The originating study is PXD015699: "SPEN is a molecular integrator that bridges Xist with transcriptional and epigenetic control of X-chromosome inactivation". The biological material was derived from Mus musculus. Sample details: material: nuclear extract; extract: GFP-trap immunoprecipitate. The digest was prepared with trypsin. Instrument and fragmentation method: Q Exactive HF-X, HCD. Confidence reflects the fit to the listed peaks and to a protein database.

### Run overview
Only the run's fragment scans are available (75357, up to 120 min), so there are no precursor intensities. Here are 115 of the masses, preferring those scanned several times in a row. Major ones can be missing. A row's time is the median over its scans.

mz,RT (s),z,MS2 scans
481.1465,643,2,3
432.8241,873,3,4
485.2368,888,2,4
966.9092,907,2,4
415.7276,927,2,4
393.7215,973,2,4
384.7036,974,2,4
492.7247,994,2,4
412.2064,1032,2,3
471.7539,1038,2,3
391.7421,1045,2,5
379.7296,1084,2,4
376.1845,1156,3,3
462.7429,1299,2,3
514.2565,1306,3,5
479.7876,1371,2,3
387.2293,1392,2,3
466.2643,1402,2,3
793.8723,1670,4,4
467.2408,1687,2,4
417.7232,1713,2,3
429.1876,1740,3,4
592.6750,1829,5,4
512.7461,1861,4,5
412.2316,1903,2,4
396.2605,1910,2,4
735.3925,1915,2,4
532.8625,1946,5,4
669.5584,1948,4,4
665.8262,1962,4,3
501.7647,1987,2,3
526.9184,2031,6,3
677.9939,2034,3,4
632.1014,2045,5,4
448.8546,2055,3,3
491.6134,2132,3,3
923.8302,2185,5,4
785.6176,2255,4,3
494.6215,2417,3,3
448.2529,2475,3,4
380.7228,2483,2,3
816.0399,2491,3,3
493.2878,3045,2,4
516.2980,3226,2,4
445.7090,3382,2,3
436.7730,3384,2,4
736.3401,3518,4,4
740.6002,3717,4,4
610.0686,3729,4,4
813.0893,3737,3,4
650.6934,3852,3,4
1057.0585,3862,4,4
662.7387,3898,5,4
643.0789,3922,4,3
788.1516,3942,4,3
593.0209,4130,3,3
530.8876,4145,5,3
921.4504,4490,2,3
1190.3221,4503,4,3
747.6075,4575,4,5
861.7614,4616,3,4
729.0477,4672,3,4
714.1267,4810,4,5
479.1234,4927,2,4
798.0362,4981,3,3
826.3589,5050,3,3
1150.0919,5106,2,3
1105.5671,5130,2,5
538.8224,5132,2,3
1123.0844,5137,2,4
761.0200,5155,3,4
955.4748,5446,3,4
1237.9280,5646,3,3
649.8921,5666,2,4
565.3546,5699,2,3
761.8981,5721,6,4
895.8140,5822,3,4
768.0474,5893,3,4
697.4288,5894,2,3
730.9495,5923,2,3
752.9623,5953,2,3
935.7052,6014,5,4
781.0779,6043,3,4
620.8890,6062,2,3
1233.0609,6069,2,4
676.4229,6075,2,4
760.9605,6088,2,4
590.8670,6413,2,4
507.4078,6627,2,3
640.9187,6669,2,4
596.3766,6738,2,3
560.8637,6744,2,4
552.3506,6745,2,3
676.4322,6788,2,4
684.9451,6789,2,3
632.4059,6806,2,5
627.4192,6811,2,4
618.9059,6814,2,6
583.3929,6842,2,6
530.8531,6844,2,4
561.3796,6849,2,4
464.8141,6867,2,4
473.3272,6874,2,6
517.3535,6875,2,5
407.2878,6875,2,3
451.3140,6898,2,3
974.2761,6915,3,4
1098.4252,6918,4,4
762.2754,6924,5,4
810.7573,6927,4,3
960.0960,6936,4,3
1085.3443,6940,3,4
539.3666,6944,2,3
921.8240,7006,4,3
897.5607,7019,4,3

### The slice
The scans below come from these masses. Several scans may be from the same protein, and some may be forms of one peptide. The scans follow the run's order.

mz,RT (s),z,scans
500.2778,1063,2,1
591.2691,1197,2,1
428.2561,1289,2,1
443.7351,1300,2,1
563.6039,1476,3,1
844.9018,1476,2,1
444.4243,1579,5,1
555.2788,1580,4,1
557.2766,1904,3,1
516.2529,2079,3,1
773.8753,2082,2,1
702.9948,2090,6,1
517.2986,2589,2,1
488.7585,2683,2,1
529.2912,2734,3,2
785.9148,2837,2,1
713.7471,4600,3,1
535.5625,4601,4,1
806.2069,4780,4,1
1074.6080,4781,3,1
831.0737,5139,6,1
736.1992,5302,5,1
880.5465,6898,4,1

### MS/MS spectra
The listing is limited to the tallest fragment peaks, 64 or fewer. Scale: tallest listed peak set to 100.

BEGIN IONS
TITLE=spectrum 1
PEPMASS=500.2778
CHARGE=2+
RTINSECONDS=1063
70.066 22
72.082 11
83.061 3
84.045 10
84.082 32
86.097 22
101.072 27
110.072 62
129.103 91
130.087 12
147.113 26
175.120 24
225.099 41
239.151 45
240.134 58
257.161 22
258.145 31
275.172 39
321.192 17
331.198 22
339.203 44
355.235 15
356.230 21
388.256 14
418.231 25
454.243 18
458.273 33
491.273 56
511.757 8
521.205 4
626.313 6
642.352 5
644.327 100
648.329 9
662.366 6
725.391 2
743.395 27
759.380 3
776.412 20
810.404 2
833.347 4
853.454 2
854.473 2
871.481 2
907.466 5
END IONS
Best candidate: QKVPESPSK
Confidence: high, 99%
Assignments: 70.066 -> immonium P; 72.082 -> immonium V; 84.045 -> immonium E-H2O; 84.082 -> immonium K-NH3; 101.072 -> a1+; 129.103 -> y1-H2O+; 130.087 -> y1-NH3+; 147.113 -> y1+; 239.151 -> b2-H2O+; 240.134 -> b2-NH3+; 257.161 -> b2+; 331.198 -> y3+; 339.203 -> b3-NH3+; 356.230 -> b3+; 418.231 -> y4+; 491.273 -> parent-H2O++; 626.313 -> y6-H2O+; 644.327 -> y6+; 725.391 -> y7-H2O+; 743.395 -> y7+

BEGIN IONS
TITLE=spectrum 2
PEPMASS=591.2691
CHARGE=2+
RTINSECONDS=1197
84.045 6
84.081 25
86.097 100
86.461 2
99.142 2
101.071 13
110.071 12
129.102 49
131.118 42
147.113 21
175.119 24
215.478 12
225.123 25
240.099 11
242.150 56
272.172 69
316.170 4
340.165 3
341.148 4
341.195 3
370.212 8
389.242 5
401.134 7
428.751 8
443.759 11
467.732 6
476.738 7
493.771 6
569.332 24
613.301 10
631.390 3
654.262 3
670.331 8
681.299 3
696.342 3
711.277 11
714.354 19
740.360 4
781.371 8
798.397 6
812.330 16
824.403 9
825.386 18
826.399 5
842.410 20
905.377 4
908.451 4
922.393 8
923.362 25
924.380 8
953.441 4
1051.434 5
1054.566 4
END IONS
Best candidate: IQQTGNTS[Phospho]PR
Confidence: high, 98%
Assignments: 84.045 -> immonium Q-NH3; 86.097 -> immonium L/I; 101.071 -> immonium Q; 175.119 -> y1+; 225.123 -> b2-NH3+; 242.150 -> b2+; 272.172 -> y2+; 341.195 -> y3-H3PO4+; 370.212 -> b3+; 613.301 -> y6-H3PO4+; 654.262 -> y5+; 711.277 -> y6+; 714.354 -> y7-H3PO4+; 812.330 -> y7+; 842.410 -> y8-H3PO4+; 923.362 -> y8-NH3+

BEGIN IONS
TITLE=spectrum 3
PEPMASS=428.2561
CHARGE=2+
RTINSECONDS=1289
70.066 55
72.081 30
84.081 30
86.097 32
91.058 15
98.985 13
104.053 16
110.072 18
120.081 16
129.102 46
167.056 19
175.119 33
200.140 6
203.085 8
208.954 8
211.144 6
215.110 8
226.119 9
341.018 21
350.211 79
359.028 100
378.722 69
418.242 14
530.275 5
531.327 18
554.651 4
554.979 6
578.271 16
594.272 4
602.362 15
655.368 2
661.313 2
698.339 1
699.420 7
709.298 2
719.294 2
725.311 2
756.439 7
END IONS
Best candidate: VGPAIKDR
Confidence: high, 99%
Assignments: 70.066 -> immonium P; 72.081 -> immonium V; 84.081 -> immonium K-NH3; 86.097 -> immonium L/I; 129.102 -> a2+; 175.119 -> y1+; 226.119 -> int. GPA; 350.211 -> y6++; 378.722 -> y7++; 418.242 -> y3+; 531.327 -> y4+; 602.362 -> y5+; 699.420 -> y6+; 756.439 -> y7+

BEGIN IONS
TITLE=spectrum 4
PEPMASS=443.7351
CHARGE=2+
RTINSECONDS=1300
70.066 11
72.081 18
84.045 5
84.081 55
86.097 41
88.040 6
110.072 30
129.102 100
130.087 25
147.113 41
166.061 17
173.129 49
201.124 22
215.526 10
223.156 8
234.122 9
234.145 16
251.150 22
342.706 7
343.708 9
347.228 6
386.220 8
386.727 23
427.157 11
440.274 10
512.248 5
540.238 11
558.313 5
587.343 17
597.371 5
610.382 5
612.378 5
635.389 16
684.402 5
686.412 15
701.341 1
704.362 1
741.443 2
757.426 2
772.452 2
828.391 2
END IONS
Best candidate: DSSHLISK
Confidence: high, 99%
Assignments: 84.081 -> immonium K-NH3; 86.097 -> immonium L/I; 88.040 -> a1+; 110.072 -> immonium H; 129.102 -> y1-H2O+; 130.087 -> y1-NH3+; 147.113 -> y1+; 234.145 -> y2+; 342.706 -> y6++; 347.228 -> y3+; 386.220 -> y7++; 427.157 -> b4+; 512.248 -> a5+; 540.238 -> b5+; 597.371 -> y5+; 684.402 -> y6+

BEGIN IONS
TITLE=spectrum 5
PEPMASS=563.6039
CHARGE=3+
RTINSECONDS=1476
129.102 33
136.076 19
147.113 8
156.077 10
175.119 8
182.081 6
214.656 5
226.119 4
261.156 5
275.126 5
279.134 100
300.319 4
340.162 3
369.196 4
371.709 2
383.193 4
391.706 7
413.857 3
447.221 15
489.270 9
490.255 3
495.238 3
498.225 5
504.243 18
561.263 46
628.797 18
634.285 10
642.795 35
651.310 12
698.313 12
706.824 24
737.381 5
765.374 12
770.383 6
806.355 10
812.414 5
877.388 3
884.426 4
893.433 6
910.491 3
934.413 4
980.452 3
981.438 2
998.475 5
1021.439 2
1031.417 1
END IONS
Best candidate: LKAEEPSGADDSPSGTK
Confidence: fairly high, 90%
Assignments: 129.102 -> y1-H2O+; 147.113 -> y1+; 369.196 -> b7-H2O++; 489.270 -> y5+; 737.381 -> b7-H2O+; 806.355 -> y8+; 812.414 -> b8+; 877.388 -> y9+; 934.413 -> y10+; 998.475 -> b10+; 1021.439 -> y11+

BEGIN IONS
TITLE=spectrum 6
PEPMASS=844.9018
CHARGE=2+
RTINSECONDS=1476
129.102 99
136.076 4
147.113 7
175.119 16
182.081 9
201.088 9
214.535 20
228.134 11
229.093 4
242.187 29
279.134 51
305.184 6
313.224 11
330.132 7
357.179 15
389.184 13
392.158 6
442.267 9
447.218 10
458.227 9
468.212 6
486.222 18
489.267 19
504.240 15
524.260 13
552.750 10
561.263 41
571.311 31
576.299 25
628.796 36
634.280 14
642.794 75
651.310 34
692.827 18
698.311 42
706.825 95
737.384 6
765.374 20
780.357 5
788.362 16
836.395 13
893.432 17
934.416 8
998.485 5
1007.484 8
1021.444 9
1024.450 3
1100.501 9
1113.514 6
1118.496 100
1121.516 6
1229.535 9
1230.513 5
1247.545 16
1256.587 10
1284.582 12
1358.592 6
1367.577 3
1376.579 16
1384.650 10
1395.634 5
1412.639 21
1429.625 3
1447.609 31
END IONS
The same neutral mass as scan 5, at another charge and at about the same time. The peaks in common include scan 5's b10+, y1+, y5+, y10+ and y11+.
Best candidate: LKAEEPSGADDSPSGTK
Confidence: high, 99%
Assignments: 129.102 -> y1-H2O+; 147.113 -> y1+; 242.187 -> b2+; 305.184 -> y3+; 313.224 -> b3+; 330.132 -> int. AEE; 442.267 -> b4+; 458.227 -> int. KAEE; 489.267 -> y5+; 571.311 -> b5+; 576.299 -> y6+; 692.827 -> b14++; 737.384 -> b7-H2O+; 788.362 -> y16++; 836.395 -> parent-NH3++; 934.416 -> y10+; 998.485 -> b10+; 1021.444 -> y11+; 1100.501 -> y12-H2O+; 1113.514 -> b11+; 1118.496 -> y12+; 1229.535 -> y13-H2O+; 1230.513 -> y13-NH3+; 1247.545 -> y13+; 1358.592 -> y14-H2O+; 1367.577 -> b14-NH3+; 1376.579 -> y14+; 1384.650 -> b14+; 1429.625 -> y15-H2O+; 1447.609 -> y15+

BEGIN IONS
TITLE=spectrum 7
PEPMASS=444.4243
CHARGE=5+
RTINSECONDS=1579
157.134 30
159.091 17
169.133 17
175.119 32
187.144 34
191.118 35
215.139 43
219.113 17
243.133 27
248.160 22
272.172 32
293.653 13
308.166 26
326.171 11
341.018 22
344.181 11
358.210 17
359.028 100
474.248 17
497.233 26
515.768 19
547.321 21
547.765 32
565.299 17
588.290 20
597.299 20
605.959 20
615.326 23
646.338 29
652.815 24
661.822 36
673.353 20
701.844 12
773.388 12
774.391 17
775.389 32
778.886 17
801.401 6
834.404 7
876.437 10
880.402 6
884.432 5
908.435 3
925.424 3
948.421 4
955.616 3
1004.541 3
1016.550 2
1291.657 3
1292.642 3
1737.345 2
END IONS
Best candidate: FAALMQHQATDKDQAGKETK
Confidence: fairly high, 90%
Assignments: 191.118 -> a2+; 219.113 -> b2+; 248.160 -> y2+; 605.959 -> y16+++; 701.844 -> y13-NH3++; 778.886 -> y14++; 834.404 -> y15-NH3++; 876.437 -> y8+; 908.435 -> y16++; 1004.541 -> y9+; 1291.657 -> y12+

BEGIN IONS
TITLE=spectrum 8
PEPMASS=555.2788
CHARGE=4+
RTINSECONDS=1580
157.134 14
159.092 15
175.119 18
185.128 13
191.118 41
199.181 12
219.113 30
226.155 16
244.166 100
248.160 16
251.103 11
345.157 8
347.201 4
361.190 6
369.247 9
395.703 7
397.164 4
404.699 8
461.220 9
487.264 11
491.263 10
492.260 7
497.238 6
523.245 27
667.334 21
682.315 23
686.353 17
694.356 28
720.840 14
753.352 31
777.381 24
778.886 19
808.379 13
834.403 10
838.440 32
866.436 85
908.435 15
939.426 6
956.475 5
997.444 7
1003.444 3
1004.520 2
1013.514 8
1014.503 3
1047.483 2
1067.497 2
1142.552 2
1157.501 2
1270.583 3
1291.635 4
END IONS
The same neutral mass as scan 7, at another charge and at about the same time. The peaks in common include that scan's b2+, y2+, y14++ and y16++.
Best candidate: FAALMQHQATDKDQAGKETK
Confidence: fairly high, 90%
Assignments: 191.118 -> a2+; 219.113 -> b2+; 248.160 -> y2+; 397.164 -> int. MQH; 667.334 -> y18+++; 778.886 -> y14++; 834.403 -> y15-NH3++; 908.435 -> y16++

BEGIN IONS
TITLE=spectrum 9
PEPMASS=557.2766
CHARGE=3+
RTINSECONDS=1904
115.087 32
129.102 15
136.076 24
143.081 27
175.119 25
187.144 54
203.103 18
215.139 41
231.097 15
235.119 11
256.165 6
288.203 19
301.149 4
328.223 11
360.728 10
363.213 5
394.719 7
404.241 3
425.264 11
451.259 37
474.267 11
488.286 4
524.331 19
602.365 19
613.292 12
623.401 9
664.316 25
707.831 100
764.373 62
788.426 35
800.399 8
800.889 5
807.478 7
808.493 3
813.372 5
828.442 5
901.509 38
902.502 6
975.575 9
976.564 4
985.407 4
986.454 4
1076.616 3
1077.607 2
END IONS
Best candidate: AALSSVRGDEASSYTR
Confidence: fairly high, 90%
Assignments: 115.087 -> a2+; 136.076 -> immonium Y; 143.081 -> b2+; 175.119 -> y1+; 256.165 -> b3+; 613.292 -> y5+; 664.316 -> y12++; 707.831 -> y13++; 764.373 -> y14++; 813.372 -> y7+

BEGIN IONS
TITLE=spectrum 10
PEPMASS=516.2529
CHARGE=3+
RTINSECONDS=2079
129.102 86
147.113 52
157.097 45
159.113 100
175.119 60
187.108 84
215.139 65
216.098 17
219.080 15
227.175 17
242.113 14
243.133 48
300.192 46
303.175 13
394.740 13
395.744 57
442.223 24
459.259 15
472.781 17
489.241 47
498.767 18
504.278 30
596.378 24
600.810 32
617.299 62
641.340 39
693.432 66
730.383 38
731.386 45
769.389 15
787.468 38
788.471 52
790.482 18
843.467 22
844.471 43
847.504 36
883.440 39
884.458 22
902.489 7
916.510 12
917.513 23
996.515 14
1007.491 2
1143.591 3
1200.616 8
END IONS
Best candidate: MSQGFINQHTVER
Confidence: high, 99%
Assignments: 175.119 -> y1+; 219.080 -> b2+; 442.223 -> y7++; 498.767 -> y8++; 504.278 -> y4+; 600.810 -> y10++; 641.340 -> y5+; 769.389 -> y6+; 883.440 -> y7+; 996.515 -> y8+; 1143.591 -> y9+; 1200.616 -> y10+

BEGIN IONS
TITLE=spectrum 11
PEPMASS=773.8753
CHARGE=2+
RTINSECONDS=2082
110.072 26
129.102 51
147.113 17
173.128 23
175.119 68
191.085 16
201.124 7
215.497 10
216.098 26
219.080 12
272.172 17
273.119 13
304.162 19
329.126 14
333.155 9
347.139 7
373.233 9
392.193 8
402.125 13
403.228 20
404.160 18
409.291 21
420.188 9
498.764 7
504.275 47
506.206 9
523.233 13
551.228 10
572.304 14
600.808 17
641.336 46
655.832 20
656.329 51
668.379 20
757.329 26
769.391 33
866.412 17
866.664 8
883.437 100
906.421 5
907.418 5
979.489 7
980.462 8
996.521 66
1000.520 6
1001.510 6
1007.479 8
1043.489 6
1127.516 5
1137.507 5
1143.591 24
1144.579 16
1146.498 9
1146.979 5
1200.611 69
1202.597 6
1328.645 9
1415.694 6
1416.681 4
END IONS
Same neutral mass as scan 10, in a different charge state and at about the same time. Shared peaks include that scan's y5+, y6+, y7+, y8+, y8++, y9+, y10+ and y10++.
Best candidate: MSQGFINQHTVER
Confidence: high, 99%
Assignments: 110.072 -> immonium H; 173.128 -> int. TV-CO; 175.119 -> y1+; 191.085 -> a2+; 201.124 -> int. TV; 216.098 -> int. SQ; 219.080 -> b2+; 273.119 -> int. SQG; 304.162 -> y2+; 329.126 -> b3-H2O+; 333.155 -> int. QGF; 347.139 -> b3+; 403.228 -> y3+; 404.160 -> b4+; 420.188 -> int. SQGF; 498.764 -> y8++; 504.275 -> y4+; 523.233 -> a5+; 551.228 -> b5+; 572.304 -> y9++; 600.808 -> y10++; 641.336 -> y5+; 655.832 -> y11-H2O++; 656.329 -> y11-NH3++; 769.391 -> y6+; 866.412 -> y7-NH3+; 883.437 -> y7+; 906.421 -> b8+; 907.418 -> b8+ M+1; 979.489 -> y8-NH3+; 996.521 -> y8+; 1143.591 -> y9+; 1200.611 -> y10+; 1415.694 -> y12+

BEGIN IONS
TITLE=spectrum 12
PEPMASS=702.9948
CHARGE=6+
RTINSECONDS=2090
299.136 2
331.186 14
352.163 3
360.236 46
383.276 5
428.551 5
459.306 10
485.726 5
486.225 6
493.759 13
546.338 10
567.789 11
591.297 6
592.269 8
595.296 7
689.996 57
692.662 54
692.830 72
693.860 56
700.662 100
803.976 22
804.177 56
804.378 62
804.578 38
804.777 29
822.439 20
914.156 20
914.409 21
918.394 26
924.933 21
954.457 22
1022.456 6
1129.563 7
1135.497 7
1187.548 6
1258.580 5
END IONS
Best candidate: no confident match

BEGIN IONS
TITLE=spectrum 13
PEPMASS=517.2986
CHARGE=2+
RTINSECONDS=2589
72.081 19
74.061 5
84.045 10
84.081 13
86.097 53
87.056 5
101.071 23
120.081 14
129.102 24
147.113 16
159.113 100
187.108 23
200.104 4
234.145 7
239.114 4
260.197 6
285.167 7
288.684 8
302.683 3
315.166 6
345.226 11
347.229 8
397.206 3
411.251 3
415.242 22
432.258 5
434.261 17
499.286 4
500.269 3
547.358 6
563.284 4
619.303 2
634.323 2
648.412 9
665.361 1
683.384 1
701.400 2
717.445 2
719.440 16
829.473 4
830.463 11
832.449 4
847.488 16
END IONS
Best candidate: SVQATLSSLK
Confidence: high, 99%
Assignments: 72.081 -> immonium V; 74.061 -> immonium T; 84.045 -> immonium Q-NH3; 84.081 -> immonium K-NH3; 86.097 -> immonium L/I; 101.071 -> immonium Q; 129.102 -> y1-H2O+; 147.113 -> y1+; 159.113 -> a2+; 187.108 -> b2+; 200.104 -> int. QA; 260.197 -> y2+; 315.166 -> b3+; 347.229 -> y3+; 415.242 -> y8-H2O++; 434.261 -> y4+; 829.473 -> y8-H2O+; 830.463 -> y8-NH3+; 847.488 -> y8+

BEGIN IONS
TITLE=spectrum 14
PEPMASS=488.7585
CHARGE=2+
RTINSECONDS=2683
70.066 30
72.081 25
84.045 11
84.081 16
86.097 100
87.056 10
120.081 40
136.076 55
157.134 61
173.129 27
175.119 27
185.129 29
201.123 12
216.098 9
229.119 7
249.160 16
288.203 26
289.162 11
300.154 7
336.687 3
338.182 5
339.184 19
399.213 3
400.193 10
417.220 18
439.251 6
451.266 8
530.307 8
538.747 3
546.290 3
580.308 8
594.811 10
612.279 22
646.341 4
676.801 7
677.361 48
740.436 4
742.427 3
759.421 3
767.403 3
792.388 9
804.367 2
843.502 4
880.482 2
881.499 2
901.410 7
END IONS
Best candidate: ALDPEIYR
Confidence: high, 99%
Assignments: 70.066 -> immonium P; 84.045 -> immonium E-H2O; 86.097 -> immonium L/I; 136.076 -> immonium Y; 157.134 -> a2+; 175.119 -> y1+; 185.129 -> b2+; 201.123 -> int. LD-CO; 229.119 -> int. LD; 300.154 -> b3+; 338.182 -> y2+; 339.184 -> y5++; 451.266 -> y3+; 580.308 -> y4+; 677.361 -> y5+; 792.388 -> y6+

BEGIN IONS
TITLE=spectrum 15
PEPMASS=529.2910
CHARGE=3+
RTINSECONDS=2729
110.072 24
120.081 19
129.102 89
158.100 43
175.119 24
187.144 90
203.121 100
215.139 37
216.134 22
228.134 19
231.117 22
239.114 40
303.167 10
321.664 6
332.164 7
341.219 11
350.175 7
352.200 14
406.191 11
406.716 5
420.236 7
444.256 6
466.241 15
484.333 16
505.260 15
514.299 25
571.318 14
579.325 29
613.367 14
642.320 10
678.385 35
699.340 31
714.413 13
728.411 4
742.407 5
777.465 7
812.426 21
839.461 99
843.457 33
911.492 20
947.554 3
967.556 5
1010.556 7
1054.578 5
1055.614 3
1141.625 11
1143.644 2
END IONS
Best candidate: MVTLSSKPEEPLVR
Confidence: high, 99%
Assignments: 175.119 -> y1+; 203.121 -> a2+; 231.117 -> b2+; 303.167 -> int. SSK; 332.164 -> b3+; 420.236 -> y7++; 571.318 -> y10++; 613.367 -> y5+; 678.385 -> y12++; 742.407 -> y6+; 839.461 -> y7+; 967.556 -> y8+; 1054.578 -> y9+; 1141.625 -> y10+

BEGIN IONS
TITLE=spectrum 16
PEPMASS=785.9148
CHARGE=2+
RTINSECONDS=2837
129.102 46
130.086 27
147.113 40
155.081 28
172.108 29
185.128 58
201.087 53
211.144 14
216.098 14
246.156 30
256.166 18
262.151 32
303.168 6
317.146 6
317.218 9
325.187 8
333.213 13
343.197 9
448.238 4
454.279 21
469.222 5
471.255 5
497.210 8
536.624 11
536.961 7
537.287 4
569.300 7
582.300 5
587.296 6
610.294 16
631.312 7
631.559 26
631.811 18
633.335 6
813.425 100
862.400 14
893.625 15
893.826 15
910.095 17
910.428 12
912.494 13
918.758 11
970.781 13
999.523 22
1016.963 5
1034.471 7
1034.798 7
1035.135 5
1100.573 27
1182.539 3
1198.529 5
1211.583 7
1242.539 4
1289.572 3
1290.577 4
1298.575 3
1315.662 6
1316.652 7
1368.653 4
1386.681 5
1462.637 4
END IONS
Best candidate: LAASQTSVPFDHLGK
Confidence: high, 99%
Assignments: 129.102 -> y1-H2O+; 130.086 -> y1-NH3+; 147.113 -> y1+; 185.128 -> b2+; 216.098 -> int. SQ; 256.166 -> b3+; 317.146 -> int. SQT; 317.218 -> y3+; 325.187 -> b4-H2O+; 343.197 -> b4+; 448.238 -> y8-NH3++; 454.279 -> y4+; 471.255 -> b5+; 497.210 -> int. PFDH; 569.300 -> y5+; 610.294 -> int. PFDHL; 813.425 -> y7+; 912.494 -> y8+; 999.523 -> y9+; 1100.573 -> y10+; 1315.662 -> y12+

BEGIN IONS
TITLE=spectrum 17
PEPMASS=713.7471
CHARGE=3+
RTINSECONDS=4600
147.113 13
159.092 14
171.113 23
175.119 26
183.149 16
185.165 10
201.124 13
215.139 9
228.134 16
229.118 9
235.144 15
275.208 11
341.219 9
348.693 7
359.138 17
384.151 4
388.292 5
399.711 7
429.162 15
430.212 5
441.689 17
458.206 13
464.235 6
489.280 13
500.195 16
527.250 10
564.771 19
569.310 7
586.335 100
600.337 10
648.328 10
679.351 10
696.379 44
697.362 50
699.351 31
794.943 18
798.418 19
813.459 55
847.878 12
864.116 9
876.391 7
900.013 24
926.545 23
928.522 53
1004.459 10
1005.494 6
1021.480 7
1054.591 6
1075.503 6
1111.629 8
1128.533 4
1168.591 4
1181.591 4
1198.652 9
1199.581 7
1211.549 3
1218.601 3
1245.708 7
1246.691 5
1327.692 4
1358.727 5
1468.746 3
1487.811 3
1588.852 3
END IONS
Best candidate: GLIGPLTELDTKDVDALLKK
Confidence: fairly high, 90%
Assignments: 147.113 -> y1+; 171.113 -> b2+; 275.208 -> y2+; 341.219 -> b4+; 388.292 -> y3+; 794.943 -> y14++; 900.013 -> y16++; 928.522 -> y17++; 1245.708 -> y11+

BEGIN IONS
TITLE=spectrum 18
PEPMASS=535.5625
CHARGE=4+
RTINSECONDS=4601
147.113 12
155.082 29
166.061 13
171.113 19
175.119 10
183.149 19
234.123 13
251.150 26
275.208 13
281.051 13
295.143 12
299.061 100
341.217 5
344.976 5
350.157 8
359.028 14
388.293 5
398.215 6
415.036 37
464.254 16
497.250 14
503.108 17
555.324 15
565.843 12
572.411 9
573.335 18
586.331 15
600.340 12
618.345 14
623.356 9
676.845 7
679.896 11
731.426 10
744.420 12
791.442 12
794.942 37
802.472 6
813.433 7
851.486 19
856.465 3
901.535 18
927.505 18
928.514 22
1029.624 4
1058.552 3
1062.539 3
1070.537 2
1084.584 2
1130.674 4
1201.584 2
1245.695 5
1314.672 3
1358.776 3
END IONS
The same neutral mass as scan 17, at another charge and at about the same time. Shared peaks include that scan's b2+, b4+, y1+, y2+, y3+, y11+, y14++ and y17++.
Best candidate: GLIGPLTELDTKDVDALLKK
Confidence: high, 99%
Assignments: 147.113 -> y1+; 171.113 -> b2+; 275.208 -> y2+; 341.217 -> b4+; 388.293 -> y3+; 565.843 -> y10++; 572.411 -> y5+; 600.340 -> y16+++; 623.356 -> y11++; 679.896 -> y12++; 744.420 -> y13++; 794.942 -> y14++; 851.486 -> y15++; 901.535 -> y8+; 928.514 -> y17++; 1029.624 -> y9+; 1130.674 -> y10+; 1245.695 -> y11+; 1358.776 -> y12+

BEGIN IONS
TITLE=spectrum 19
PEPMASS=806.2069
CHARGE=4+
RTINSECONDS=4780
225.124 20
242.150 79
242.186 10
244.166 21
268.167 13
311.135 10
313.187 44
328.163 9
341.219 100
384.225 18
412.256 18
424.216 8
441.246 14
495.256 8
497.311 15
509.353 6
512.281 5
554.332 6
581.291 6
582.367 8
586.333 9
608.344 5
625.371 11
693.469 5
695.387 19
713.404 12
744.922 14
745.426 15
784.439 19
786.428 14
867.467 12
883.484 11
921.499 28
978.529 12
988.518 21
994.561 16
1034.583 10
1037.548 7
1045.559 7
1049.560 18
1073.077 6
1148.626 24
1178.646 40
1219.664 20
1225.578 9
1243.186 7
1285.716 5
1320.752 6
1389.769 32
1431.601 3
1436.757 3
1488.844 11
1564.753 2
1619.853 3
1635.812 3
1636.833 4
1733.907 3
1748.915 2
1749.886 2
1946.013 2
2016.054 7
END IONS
Best candidate: IQAQLALKPGLIGNANMVGLANLHAMGIAPPK
Confidence: high, 99%
Assignments: 225.124 -> b2-NH3+; 242.150 -> b2+; 242.186 -> int. LK; 244.166 -> y2+; 268.167 -> int. PGL; 313.187 -> b3+; 328.163 -> int. QAQ; 341.219 -> y3+; 384.225 -> int. AQLA; 412.256 -> y4+; 424.216 -> b4-NH3+; 441.246 -> b4+; 554.332 -> b5+; 582.367 -> y6+; 608.344 -> b6-NH3+; 625.371 -> b6+; 695.387 -> y14++; 713.404 -> y7+; 744.922 -> y15++; 745.426 -> y15++ M+1; 784.439 -> y8+; 867.467 -> y17++; 921.499 -> y9+; 988.518 -> y20++; 1034.583 -> y10+; 1148.626 -> y11+; 1178.646 -> y24++; 1219.664 -> y12+; 1389.769 -> y14+; 1488.844 -> y15+; 1733.907 -> y17+

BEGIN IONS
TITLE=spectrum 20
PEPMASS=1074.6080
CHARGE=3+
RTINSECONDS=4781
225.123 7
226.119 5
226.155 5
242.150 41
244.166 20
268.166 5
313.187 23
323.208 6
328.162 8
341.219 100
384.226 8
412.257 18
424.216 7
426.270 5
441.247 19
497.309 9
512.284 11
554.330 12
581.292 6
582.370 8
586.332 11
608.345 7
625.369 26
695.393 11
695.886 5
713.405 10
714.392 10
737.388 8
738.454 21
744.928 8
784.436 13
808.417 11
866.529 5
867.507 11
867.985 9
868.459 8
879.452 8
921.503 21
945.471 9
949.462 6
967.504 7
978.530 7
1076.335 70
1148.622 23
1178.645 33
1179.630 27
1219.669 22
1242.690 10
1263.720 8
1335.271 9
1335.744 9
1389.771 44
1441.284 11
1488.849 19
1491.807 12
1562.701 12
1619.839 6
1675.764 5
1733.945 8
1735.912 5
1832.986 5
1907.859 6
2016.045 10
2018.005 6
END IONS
Same neutral mass as scan 19, in a different charge state and at about the same time. Recurring here: scan 19's y9+, y11+, y12+, y14+, y14++, y15+, y15++ and y24++.
Best candidate: IQAQLALKPGLIGNANMVGLANLHAMGIAPPK
Confidence: high, 99%
Assignments: 225.123 -> b2-NH3+; 226.155 -> y2-H2O+; 242.150 -> b2+; 244.166 -> y2+; 268.166 -> int. PGL; 313.187 -> b3+; 323.208 -> y3-H2O+; 328.162 -> int. QAQ; 341.219 -> y3+; 384.226 -> int. AQLA; 412.257 -> y4+; 424.216 -> b4-NH3+; 426.270 -> int. QLAL; 441.247 -> b4+; 554.330 -> b5+; 582.370 -> y6+; 608.345 -> b6-NH3+; 625.369 -> b6+; 695.393 -> y14++; 713.405 -> y7+; 738.454 -> b7+; 744.928 -> y15++; 784.436 -> y8+; 867.507 -> b17++; 921.503 -> y9+; 1148.622 -> y11+; 1178.645 -> y24++; 1219.669 -> y12+; 1242.690 -> y25++; 1389.771 -> y14+; 1441.284 -> b29++; 1488.849 -> y15+

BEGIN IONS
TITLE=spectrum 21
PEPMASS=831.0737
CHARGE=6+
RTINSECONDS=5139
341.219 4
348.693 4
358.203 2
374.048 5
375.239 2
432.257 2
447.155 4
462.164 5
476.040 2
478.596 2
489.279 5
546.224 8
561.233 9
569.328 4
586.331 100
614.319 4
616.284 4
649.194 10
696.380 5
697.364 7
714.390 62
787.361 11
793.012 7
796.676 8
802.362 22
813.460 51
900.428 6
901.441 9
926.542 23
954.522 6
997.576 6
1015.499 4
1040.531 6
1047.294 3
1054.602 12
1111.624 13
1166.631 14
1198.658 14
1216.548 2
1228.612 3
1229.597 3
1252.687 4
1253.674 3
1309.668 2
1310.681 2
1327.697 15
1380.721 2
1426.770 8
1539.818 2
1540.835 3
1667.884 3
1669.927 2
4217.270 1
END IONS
Best candidate: none found

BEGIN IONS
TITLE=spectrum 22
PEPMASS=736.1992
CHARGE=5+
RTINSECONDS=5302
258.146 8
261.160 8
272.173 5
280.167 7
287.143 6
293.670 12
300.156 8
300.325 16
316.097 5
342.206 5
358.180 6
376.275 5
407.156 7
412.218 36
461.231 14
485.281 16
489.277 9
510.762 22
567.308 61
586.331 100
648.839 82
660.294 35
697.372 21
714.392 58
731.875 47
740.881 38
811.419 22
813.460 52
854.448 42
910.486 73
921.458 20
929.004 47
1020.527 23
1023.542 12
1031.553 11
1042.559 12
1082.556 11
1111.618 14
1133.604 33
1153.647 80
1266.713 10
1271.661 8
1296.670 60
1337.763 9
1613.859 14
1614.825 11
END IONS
Best candidate: TLSHRNPDVLYPSLNIGSFDLAIPEKIDDLVPK
Confidence: fairly high, 90%
Assignments: 258.146 -> int. EK; 300.156 -> int. DLA; 407.156 -> int. GSFD; 412.218 -> int. PSLN; 461.231 -> b8++; 510.762 -> b9++; 567.308 -> b10++; 648.839 -> b11++; 697.372 -> b12++; 731.875 -> b13-H2O++; 740.881 -> b13++; 854.448 -> b15++; 921.458 -> b8+; 929.004 -> y17++; 1020.527 -> b9+; 1042.559 -> y19++; 1133.604 -> b10+; 1153.647 -> y10+; 1266.713 -> y11+; 1296.670 -> b11+; 1337.763 -> y12+

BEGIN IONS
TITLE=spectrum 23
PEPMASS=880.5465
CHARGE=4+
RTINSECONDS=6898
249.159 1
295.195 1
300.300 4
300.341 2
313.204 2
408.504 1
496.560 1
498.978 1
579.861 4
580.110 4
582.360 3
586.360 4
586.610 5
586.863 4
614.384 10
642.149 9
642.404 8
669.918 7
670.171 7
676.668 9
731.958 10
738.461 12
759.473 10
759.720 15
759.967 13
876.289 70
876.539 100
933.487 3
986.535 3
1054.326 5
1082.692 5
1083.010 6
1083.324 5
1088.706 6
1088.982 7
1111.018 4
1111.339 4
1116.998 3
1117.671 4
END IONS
Best candidate: unidentified

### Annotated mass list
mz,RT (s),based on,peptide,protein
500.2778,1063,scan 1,QKVPESPSK,Alg13
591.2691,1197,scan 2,IQQTGNTS[Phospho]PR,Csnk1e
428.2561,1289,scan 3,VGPAIKDR,Akap1
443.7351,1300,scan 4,DSSHLISK,Alg13
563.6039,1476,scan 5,LKAEEPSGADDSPSGTK,Zc3h11a
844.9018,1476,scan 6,LKAEEPSGADDSPSGTK,Zc3h11a
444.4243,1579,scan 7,FAALMQHQATDKDQAGKETK,Dbr1
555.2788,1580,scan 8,FAALMQHQATDKDQAGKETK,Dbr1
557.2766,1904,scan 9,AALSSVRGDEASSYTR,Zc3h11a
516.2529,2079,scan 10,MSQGFINQHTVER,Zc3h8
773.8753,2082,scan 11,MSQGFINQHTVER,Zc3h8
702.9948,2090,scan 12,no label,-
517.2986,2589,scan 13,SVQATLSSLK,Rcbtb2
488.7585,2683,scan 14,ALDPEIYR,Alg13
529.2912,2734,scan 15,MVTLSSKPEEPLVR,Zc3h11a
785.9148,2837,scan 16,LAASQTSVPFDHLGK,Csnk1e
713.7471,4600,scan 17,GLIGPLTELDTKDVDALLKK,Tada3
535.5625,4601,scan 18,GLIGPLTELDTKDVDALLKK,Tada3
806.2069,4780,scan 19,IQAQLALKPGLIGNANMVGLANLHAMGIAPPK,Prpf3
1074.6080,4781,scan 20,IQAQLALKPGLIGNANMVGLANLHAMGIAPPK,Prpf3
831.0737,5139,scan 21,no label,-
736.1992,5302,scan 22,TLSHRNPDVLYPSLNIGSFDLAIPEKIDDLVPK,Alg2
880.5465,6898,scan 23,no label,-

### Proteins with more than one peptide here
- Scans 1, 4 and 14: 3 peptides of UDP-N-acetylglucosamine transferase subunit ALG13 (Alg13, Q9D8C3). These scans cover residues 435-443, 453-460 and 654-661 of its 1166 residues.
- Scans 2 and 16: 2 peptides of Casein kinase I isoform epsilon (Csnk1e, Q9JMK2). These scans cover residues 356-365 and 402-416 of its 416 residues.
- Scans 5, 6, 9 and 15: 3 peptides of Zinc finger CCCH domain-containing protein 11A (Zc3h11a, Q6NZF1). These scans cover residues 263-276, 356-372 and 558-573 of its 792 residues.